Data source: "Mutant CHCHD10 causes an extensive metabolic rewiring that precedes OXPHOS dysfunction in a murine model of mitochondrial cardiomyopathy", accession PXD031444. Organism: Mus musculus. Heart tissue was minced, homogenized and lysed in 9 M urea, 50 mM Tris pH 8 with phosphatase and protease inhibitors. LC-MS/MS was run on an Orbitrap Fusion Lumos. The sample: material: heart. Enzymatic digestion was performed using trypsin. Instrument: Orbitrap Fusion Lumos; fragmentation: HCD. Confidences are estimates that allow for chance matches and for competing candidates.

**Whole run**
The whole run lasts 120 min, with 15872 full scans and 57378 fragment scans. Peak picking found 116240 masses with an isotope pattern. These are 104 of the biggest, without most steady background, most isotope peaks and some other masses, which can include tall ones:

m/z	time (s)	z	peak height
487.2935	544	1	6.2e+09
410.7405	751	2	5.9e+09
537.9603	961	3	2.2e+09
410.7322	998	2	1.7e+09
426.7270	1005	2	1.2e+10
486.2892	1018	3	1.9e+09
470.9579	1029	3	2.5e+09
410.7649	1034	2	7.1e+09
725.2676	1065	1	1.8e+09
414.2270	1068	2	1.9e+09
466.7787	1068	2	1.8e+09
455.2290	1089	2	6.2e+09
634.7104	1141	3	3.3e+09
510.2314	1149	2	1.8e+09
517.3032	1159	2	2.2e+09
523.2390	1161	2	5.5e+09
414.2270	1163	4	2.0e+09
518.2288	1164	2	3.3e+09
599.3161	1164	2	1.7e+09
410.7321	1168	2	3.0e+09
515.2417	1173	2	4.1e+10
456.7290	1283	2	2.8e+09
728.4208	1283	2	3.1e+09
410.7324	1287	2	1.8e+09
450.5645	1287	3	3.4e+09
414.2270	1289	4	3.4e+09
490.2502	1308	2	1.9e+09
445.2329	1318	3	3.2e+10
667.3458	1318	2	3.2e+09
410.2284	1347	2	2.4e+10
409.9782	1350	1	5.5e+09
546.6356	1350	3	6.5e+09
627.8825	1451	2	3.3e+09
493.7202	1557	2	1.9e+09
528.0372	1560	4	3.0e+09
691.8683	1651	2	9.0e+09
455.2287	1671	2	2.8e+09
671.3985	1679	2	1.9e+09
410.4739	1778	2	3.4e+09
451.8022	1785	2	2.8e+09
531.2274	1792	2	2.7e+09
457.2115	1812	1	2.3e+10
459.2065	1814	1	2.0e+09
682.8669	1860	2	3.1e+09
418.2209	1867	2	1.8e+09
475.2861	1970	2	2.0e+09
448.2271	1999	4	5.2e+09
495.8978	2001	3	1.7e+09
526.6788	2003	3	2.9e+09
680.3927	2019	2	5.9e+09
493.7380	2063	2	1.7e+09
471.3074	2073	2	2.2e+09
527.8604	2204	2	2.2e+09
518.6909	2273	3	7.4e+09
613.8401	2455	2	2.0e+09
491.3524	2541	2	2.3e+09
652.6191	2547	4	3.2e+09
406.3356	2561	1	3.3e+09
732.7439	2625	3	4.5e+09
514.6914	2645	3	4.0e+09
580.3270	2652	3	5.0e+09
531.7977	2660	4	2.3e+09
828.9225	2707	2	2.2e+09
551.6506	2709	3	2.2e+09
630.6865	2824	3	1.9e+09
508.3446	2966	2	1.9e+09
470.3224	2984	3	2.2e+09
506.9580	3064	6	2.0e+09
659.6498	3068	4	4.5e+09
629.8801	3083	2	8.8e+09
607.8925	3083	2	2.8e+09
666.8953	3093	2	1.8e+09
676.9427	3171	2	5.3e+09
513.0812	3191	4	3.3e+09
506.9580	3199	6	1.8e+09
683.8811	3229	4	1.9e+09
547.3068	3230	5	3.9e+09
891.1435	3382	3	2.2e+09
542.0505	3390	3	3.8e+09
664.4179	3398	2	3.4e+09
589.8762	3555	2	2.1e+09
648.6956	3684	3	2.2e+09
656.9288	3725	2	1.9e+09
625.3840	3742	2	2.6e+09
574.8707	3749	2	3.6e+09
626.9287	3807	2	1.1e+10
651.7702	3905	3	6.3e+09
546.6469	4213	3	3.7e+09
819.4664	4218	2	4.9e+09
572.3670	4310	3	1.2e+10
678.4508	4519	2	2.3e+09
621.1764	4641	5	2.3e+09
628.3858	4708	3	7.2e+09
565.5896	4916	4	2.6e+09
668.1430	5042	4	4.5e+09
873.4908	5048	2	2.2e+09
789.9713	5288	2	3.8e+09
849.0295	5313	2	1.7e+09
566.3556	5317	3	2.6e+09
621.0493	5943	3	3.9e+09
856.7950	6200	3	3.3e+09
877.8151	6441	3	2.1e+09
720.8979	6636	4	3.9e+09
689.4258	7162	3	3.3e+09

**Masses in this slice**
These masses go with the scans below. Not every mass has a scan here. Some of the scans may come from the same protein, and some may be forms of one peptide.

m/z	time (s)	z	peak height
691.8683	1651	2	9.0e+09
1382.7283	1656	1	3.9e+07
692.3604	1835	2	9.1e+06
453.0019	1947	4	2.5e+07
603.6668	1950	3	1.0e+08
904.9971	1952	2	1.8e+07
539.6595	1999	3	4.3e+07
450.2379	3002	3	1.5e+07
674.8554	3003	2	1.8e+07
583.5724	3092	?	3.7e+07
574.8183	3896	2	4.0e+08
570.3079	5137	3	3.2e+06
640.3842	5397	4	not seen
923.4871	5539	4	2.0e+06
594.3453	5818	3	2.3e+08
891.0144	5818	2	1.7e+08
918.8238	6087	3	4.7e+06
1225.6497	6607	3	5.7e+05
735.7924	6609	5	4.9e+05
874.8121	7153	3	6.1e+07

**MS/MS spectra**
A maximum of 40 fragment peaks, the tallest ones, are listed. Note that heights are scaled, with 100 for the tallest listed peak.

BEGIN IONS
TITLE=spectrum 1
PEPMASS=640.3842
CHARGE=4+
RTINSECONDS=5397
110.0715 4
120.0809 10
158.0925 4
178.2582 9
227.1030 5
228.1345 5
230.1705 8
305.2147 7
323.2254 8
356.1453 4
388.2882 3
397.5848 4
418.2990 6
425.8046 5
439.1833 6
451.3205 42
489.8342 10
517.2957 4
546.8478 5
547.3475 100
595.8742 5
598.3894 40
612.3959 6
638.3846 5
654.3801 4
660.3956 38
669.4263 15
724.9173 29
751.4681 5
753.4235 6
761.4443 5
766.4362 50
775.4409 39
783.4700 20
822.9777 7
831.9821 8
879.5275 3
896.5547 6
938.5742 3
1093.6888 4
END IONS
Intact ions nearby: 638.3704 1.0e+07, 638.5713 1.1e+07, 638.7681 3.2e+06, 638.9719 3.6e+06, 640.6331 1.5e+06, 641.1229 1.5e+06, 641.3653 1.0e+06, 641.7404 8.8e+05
Annotated peaks: 451.3205 is y1, 598.3894 is y2, 669.4263 is y3, 783.4700 is y4, 896.5547 is y5, 418.2990 is b1, 425.8046 is b2^2, 489.8342 is b4^2, 1093.6888 is b5, 547.3475 is b5^2, 595.8742 is b6^2, 660.3956 is b7^2, 724.9173 is b8^2, 775.4409 is b9^2, 831.9821 is b10^2, 766.4362 is y4-NH3, 879.5275 is y5-NH3, 822.9777 is b10-H2O^2, 227.1030 is PE internal, 228.1345 is LN internal, 356.1453 is PEE internal, 120.0809 is imm(F), 305.2147 is tag ion
Proposed sequence: [TMTpro]-LK[TMTpro]GADPEETILNAFK[TMTpro] (high)

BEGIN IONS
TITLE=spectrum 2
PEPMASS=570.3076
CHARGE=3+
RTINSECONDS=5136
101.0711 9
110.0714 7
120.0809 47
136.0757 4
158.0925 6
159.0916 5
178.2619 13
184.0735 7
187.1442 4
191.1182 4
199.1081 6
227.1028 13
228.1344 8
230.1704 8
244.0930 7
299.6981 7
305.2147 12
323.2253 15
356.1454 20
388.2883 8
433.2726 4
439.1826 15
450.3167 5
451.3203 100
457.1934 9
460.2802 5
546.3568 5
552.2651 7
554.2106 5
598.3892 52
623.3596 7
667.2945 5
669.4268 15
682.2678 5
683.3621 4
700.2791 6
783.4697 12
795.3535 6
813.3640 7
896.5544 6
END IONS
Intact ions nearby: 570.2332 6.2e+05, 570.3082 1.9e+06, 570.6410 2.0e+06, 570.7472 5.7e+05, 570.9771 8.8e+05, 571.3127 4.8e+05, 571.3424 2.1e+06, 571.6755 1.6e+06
Compared with scan 1, the neutral mass is about 849.61 Da lighter. Recurring here: scan 1's y1, y2, y3, y4 and y5.
Annotated peaks: 451.3203 is y1, 598.3892 is y2, 299.6981 is y2^2, 669.4268 is y3, 783.4697 is y4, 896.5544 is y5, 244.0930 is b3, 700.2791 is b7, 813.3640 is b8, 682.2678 is b7-H2O, 795.3535 is b8-H2O, 101.0711 is a2, 199.1081 is PE-CO internal, 227.1028 is PE internal, 228.1344 is LN internal, 356.1454 is PEE internal, 457.1934 is PEET internal, 683.3621 is PEETIL internal, 120.0809 is imm(F), 305.2147 is tag ion
Proposed sequence: GADPEETILNAFK[TMTpro] (high)

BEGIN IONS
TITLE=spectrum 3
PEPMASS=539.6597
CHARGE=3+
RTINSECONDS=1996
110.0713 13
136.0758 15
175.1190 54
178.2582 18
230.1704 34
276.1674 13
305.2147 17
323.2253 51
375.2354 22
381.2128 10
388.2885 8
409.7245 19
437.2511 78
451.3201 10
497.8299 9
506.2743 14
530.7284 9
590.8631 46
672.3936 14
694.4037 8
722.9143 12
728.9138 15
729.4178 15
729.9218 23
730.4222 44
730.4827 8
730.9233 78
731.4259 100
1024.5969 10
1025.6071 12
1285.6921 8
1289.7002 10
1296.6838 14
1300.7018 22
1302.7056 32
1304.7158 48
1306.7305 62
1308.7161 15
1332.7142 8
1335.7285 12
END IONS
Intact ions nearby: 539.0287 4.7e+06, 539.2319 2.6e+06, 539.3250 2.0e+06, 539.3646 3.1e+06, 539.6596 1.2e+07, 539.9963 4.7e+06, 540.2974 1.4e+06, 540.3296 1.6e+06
Annotated peaks: 175.1190 is y1, 437.2511 is y3, 497.8299 is b4^2, 590.8631 is b6^2, 672.3936 is b7^2, 136.0758 is imm(Y), 305.2147 is tag ion
Proposed sequence: [TMTpro]-GSLK[TMTpro]ADYVR (high)

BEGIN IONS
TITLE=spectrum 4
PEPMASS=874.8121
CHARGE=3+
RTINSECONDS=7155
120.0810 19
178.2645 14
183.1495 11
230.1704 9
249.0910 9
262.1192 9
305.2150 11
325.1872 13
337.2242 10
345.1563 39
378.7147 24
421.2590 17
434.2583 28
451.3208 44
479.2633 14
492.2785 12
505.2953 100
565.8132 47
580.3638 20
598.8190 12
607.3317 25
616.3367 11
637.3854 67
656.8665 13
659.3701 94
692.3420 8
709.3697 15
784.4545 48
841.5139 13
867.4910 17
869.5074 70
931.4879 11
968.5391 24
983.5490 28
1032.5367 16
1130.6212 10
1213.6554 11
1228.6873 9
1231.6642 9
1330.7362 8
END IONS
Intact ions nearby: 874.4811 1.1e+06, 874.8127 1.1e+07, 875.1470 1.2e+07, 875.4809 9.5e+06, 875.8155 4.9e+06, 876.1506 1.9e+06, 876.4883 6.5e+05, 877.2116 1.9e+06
Annotated peaks: 451.3208 is y1, 580.3638 is y2, 637.3854 is y3, 784.4545 is y4, 931.4879 is y5, 1032.5367 is y6, 434.2583 is b1, 505.2953 is b2, 659.3701 is b4, 869.5074 is b6, 983.5490 is b7, 1130.6212 is b8, 1231.6642 is b9, 1330.7362 is b10, 867.4910 is y5-CH4SO, 968.5391 is y6-CH4SO, 1228.6873 is y8-CH4SO, 1213.6554 is b9-H2O, 841.5139 is a6, 249.0910 is TM[Oxidation] internal, 262.1192 is NF internal, 325.1872 is PIN internal, 479.2633 is PGPIN internal, 120.0810 is imm(F), 305.2150 is tag ion
Proposed sequence: [TMTpro]-EAPGPINFTVFLTM[Oxidation]FGEK[TMTpro] (high)

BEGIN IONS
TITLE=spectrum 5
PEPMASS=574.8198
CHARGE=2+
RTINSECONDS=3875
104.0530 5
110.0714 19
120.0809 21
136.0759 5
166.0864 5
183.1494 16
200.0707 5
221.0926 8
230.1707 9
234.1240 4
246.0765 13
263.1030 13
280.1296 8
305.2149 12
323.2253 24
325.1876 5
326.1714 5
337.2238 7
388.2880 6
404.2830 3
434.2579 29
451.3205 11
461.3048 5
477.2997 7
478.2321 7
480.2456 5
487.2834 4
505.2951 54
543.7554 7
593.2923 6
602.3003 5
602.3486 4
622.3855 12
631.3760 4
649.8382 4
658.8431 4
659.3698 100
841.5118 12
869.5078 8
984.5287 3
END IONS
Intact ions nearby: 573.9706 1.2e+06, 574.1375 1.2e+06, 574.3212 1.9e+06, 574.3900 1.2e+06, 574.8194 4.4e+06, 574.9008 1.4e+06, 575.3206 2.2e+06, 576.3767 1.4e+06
Relative to scan 4, the neutral mass is about 1473.79 Da lighter. The peaks in common include scan 4's b1, b2, b4 and b6.
Annotated peaks: 166.0864 is y1, 280.1296 is y2, 434.2579 is b1, 505.2951 is b2, 602.3486 is b3, 659.3698 is b4, 869.5078 is b6, 263.1030 is y2-NH3, 487.2834 is b2-H2O, 477.2997 is a2, 631.3760 is a4, 841.5118 is a6, 325.1876 is PIN internal, 120.0809 is imm(F), 305.2149 is tag ion
Proposed sequence: [TMTpro]-EAPGPINF (high)

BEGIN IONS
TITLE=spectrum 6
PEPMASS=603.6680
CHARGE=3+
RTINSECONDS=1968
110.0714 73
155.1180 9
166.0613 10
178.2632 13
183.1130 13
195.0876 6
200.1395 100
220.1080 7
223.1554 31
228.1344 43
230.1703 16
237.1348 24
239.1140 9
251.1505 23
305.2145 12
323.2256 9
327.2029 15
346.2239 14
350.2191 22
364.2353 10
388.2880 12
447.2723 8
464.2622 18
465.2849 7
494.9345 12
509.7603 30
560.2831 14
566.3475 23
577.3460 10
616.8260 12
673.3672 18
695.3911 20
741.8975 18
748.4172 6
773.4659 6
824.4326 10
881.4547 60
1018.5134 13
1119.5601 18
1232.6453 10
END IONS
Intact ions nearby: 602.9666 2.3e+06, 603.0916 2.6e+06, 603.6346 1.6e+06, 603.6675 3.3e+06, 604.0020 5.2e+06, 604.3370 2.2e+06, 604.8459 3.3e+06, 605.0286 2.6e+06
Annotated peaks: 566.3475 is y2, 695.3911 is y3, 824.4326 is y4, 881.4547 is y5, 1018.5134 is y6, 509.7603 is y6^2, 1119.5601 is y7, 560.2831 is y7^2, 1232.6453 is y8, 616.8260 is y8^2, 673.3672 is y9^2, 741.8975 is y10^2, 494.9345 is y10^3, 228.1344 is b2, 327.2029 is b3, 464.2622 is b4, 577.3460 is b5, 773.4659 is b7-H2O, 200.1395 is a2, 195.0876 is HG internal, 223.1554 is HI-CO internal, 237.1348 is VH internal, 239.1140 is TH internal, 251.1505 is HI internal, 350.2191 is LVH internal, 364.2353 is HII internal, 465.2849 is HIIT internal, 748.4172 is GEEK[TMTpro] internal, 110.0714 is imm(H), 305.2145 is tag ion
Proposed sequence: NLVHIITHGEEK[TMTpro]D (high)

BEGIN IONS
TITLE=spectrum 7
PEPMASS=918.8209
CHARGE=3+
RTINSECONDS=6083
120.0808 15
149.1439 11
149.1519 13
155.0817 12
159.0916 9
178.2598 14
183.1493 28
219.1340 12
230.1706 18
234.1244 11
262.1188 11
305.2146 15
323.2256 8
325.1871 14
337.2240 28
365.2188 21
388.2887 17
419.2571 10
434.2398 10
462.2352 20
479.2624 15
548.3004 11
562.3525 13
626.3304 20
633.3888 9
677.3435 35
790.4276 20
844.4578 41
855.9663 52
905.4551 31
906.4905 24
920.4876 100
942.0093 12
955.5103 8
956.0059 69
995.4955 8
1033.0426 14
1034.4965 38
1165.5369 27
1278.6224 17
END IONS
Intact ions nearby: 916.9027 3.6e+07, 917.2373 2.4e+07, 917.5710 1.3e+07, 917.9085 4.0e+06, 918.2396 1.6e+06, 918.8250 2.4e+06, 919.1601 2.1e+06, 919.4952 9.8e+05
Annotated peaks: 219.1340 is y2, 844.4578 is y8, 419.2571 is b1, 548.3004 is b2, 677.3435 is b3, 790.4276 is b4, 905.4551 is b5, 1034.4965 is b6, 1165.5369 is b7, 1278.6224 is b8, 855.9663 is b9^2, 920.4876 is b10^2, 956.0059 is b11^2, 1033.0426 is b13^2, 462.2352 is y4-H2O, 155.0817 is PG internal, 234.1244 is NF-CO internal, 262.1188 is NF internal, 325.1871 is PIN internal, 365.2188 is PGPI internal, 479.2624 is PGPIN internal, 562.3525 is K[TMTpro]E internal, 626.3304 is PGPINF internal, 633.3888 is K[TMTpro]EA internal, 120.0808 is imm(F), 305.2146 is tag ion
Proposed sequence: [TMTpro]-NEEIDEMIK[TMTpro]EAPGPINFTV (high)

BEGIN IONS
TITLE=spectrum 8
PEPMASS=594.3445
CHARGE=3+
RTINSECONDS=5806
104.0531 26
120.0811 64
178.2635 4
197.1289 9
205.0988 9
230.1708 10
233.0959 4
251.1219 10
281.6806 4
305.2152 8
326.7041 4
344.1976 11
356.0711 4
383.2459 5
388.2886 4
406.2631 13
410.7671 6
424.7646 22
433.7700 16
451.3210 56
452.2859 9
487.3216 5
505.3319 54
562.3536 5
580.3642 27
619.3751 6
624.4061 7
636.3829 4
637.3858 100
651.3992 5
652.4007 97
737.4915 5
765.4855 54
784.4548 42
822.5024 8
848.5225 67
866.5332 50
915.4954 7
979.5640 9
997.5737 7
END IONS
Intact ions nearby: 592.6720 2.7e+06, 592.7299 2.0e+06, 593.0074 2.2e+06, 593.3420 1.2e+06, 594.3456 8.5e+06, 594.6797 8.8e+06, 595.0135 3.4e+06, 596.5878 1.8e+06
Compared with scan 4, this peptide measures about 841.40 Da lighter. Shared peaks include scan 4's y1, y2, y3 and y4.
Annotated peaks: 451.3210 is y1, 580.3642 is y2, 637.3858 is y3, 784.4548 is y4, 915.4954 is y5, 406.2631 is b1, 505.3319 is b2, 652.4007 is b3, 765.4855 is b4, 866.5332 is b5, 997.5737 is b6, 562.3536 is y2-H2O, 281.6806 is y2-H2O^2, 619.3751 is y3-H2O, 487.3216 is b2-H2O, 848.5225 is b5-H2O, 979.5640 is b6-H2O, 624.4061 is a3, 737.4915 is a4, 205.0988 is FG internal, 233.0959 is TM internal, 104.0531 is imm(M), 120.0811 is imm(F), 305.2152 is tag ion
Proposed sequence: [TMTpro]-TVFLTMFGEK[TMTpro] (high)

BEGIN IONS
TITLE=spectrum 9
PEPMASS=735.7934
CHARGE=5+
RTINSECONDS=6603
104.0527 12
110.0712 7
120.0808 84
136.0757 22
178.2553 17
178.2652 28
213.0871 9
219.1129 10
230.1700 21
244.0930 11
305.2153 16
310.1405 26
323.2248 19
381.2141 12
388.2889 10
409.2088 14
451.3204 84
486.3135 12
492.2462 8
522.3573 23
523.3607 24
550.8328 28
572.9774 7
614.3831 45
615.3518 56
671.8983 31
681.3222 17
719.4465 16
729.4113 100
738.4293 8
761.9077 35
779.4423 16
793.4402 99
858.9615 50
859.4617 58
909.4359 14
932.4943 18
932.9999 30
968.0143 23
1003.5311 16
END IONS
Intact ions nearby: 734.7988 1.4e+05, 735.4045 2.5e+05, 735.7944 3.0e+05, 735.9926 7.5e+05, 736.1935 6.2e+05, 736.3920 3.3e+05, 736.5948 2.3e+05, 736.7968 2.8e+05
Annotated peaks: 451.3204 is y1, 614.3831 is y2, 729.4113 is y3, 761.9077 is y11^2, 486.3135 is b3^2, 550.8328 is b4^2, 615.3518 is b5^2, 671.8983 is b6^2, 793.4402 is b8^2, 858.9615 is b9^2, 932.4943 is b10^2, 968.0143 is b11^2, 1003.5311 is b12^2, 213.0871 is PD internal, 219.1129 is FA internal, 244.0930 is DQ internal, 310.1405 is PPD internal, 409.2088 is PPDV internal, 104.0527 is imm(M), 120.0808 is imm(F), 136.0757 is imm(Y), 305.2153 is tag ion, 859.4617 is b9^2 13C, 932.9999 is b10^2 13C
Proposed sequence: [TMTpro]-FSK[TMTpro]EEIDQMFAAFPPDVTGNLDYK[TMTpro] (high)

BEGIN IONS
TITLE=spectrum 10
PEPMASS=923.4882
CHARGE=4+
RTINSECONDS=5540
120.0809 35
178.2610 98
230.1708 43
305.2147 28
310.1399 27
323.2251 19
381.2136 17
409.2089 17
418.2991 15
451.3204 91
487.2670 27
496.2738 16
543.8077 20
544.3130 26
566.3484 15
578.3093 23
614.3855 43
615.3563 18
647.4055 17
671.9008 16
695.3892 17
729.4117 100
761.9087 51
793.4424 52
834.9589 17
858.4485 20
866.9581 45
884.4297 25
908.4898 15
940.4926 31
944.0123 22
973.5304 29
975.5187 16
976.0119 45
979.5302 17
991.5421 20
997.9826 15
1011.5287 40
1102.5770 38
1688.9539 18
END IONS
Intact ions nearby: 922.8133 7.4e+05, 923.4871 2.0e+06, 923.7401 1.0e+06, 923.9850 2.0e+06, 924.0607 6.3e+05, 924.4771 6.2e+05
Relative to scan 9, the neutral mass is about 15.99 Da heavier. Shared peaks include that scan's b5^2, b6^2, b8^2, y1, y2, y3 and y11^2. Shifted by that mass, divided by the ion's charge: that scan's b9^2 to 866.9581, b10^2 to 940.4926, b11^2 to 976.0119, b12^2 to 1011.5287.
Annotated peaks: 451.3204 is y1, 614.3855 is y2, 729.4117 is y3, 761.9087 is y11^2, 615.3563 is b5^2, 671.9008 is b6^2, 793.4424 is b8^2, 866.9581 is b9^2, 940.4926 is b10^2, 976.0119 is b11^2, 1011.5287 is b12^2, 858.4485 is b9-NH3^2, 310.1399 is PPD internal, 409.2089 is PPDV internal, 120.0809 is imm(F), 305.2147 is tag ion
Proposed sequence: [TMTpro]-FSK[TMTpro]EEIDQM[Oxidation]FAAFPPDVTGNLDYK[TMTpro] (fairly high)

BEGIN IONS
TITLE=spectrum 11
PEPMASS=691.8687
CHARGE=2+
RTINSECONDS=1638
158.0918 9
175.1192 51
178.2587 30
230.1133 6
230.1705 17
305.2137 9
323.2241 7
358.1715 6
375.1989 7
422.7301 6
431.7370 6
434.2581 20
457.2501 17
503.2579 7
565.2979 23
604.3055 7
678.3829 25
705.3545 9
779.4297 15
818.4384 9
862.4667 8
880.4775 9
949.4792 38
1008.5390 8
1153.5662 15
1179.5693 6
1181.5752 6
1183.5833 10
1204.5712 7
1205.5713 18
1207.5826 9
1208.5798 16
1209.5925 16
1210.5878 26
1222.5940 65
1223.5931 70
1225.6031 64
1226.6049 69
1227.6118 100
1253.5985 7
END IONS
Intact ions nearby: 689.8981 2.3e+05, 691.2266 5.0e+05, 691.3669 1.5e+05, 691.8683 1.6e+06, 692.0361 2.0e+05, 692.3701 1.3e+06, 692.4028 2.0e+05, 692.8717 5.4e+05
Annotated peaks: 175.1192 is y1, 375.1989 is y3, 503.2579 is y4, 604.3055 is y5, 705.3545 is y6, 818.4384 is y7, 949.4792 is y8, 434.2581 is b1, 565.2979 is b2, 678.3829 is b3, 779.4297 is b4, 880.4775 is b5, 1008.5390 is b6, 158.0918 is y1-NH3, 358.1715 is y3-NH3, 862.4667 is b5-H2O, 305.2137 is tag ion
Proposed sequence: [TMTpro]-EMLTTQAER (high)

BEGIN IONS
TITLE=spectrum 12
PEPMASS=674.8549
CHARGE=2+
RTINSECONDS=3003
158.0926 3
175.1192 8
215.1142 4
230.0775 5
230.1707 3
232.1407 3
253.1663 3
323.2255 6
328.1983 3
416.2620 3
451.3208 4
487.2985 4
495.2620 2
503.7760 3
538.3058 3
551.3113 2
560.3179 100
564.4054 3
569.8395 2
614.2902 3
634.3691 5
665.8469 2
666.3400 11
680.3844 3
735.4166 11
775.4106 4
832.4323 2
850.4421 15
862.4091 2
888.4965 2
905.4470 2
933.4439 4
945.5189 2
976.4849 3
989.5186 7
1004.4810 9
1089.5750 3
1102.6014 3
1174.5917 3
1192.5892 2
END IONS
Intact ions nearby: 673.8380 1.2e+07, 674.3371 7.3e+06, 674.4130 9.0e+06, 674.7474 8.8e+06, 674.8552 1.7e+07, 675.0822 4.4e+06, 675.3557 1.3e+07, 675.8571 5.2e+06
Annotated peaks: 175.1192 is y1, 232.1407 is y2, 416.2620 is y4, 487.2985 is y5, 634.3691 is y6, 735.4166 is y7, 850.4421 is y8, 503.7760 is y9^2, 560.3179 is y10^2, 230.0775 is b2, 614.2902 is b5, 862.4091 is b7, 933.4439 is b8, 1004.4810 is b9, 1174.5917 is b11, 158.0926 is y1-NH3, 215.1142 is y2-NH3, 328.1983 is y3-NH3, 832.4323 is y8-H2O, 989.5186 is y9-NH3, 495.2620 is y9-NH3^2, 1102.6014 is y10-NH3, 551.3113 is y10-H2O^2, 905.4470 is a8, 976.4849 is a9, 665.8469 is prec-H2O^2, 666.3400 is prec-NH3^2
Proposed sequence: NDLRDTFAALGR (high)

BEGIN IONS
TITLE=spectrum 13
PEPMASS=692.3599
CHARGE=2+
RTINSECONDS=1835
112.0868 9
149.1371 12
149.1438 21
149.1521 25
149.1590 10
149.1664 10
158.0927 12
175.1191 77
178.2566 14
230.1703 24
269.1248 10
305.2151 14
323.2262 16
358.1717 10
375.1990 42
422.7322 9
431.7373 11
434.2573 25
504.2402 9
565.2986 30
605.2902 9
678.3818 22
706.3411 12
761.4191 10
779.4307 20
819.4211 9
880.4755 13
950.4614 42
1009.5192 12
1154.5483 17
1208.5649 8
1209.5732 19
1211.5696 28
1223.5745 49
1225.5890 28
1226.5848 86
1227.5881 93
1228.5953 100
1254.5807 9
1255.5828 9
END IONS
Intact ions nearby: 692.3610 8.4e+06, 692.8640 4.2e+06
Against scan 11, this peptide measures about 0.98 Da heavier. The peaks in common include scan 11's b1, b2, b3, b4, b5, y1 and y3. Shifted by that mass: scan 11's b6 to 1009.5192, y4 to 504.2402, y5 to 605.2902, y6 to 706.3411, y7 to 819.4211.
Annotated peaks: 175.1191 is y1, 375.1990 is y3, 504.2402 is y4, 605.2902 is y5, 706.3411 is y6, 819.4211 is y7, 950.4614 is y8, 434.2573 is b1, 565.2986 is b2, 678.3818 is b3, 779.4307 is b4, 880.4755 is b5, 1009.5192 is b6, 158.0927 is y1-NH3, 358.1717 is y3-NH3, 761.4191 is b4-H2O, 112.0868 is imm(R-NH3), 305.2151 is tag ion
Proposed sequence: [TMTpro]-EMLTTQ[Deamidated]AER (high)

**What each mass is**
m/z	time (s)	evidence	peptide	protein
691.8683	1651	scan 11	[TMTpro]-EMLTTQAER	Myl2
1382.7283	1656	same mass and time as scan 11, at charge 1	[TMTpro]-EMLTTQAER	Myl2
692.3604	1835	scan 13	[TMTpro]-EMLTTQ[Deamidated]AER	Myl2
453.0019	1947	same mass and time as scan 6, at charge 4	NLVHIITHGEEK[TMTpro]D	Myl2
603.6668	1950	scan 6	NLVHIITHGEEK[TMTpro]D	Myl2
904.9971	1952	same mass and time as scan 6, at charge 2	NLVHIITHGEEK[TMTpro]D	Myl2
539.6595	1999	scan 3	[TMTpro]-GSLK[TMTpro]ADYVR	Myl2
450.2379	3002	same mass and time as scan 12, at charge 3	NDLRDTFAALGR	Myl2
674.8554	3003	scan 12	NDLRDTFAALGR	Myl2
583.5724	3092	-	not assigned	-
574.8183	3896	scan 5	[TMTpro]-EAPGPINF	Myl2 (or a close relative)
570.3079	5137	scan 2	GADPEETILNAFK[TMTpro]	Myl2
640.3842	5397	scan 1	[TMTpro]-LK[TMTpro]GADPEETILNAFK[TMTpro]	Myl2
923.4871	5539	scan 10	[TMTpro]-FSK[TMTpro]EEIDQM[Oxidation]FAAFPPDVTGNLDYK[TMTpro]	Myl2
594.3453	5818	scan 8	[TMTpro]-TVFLTMFGEK[TMTpro]	Myl2 (or a close relative)
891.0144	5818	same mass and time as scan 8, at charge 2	[TMTpro]-TVFLTMFGEK[TMTpro]	Myl2 (or a close relative)
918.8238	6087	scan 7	[TMTpro]-NEEIDEMIK[TMTpro]EAPGPINFTV	Myl2
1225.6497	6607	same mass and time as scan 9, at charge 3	[TMTpro]-FSK[TMTpro]EEIDQMFAAFPPDVTGNLDYK[TMTpro]	Myl2
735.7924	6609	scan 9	[TMTpro]-FSK[TMTpro]EEIDQMFAAFPPDVTGNLDYK[TMTpro]	Myl2
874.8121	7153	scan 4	[TMTpro]-EAPGPINFTVFLTM[Oxidation]FGEK[TMTpro]	Myl2 (or a close relative)

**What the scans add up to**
- Scans 1, 2, 3, 4, 5, 6, 7, 8, 9, 10, 11, 12 and 13: 11 peptides of Myosin regulatory light chain 2, ventricular/cardiac muscle isoform (Myl2, P51667). These scans cover residues 47-58, 63-104 and 112-166 of its 166 residues. 3 of the peptides could also come from a close relative.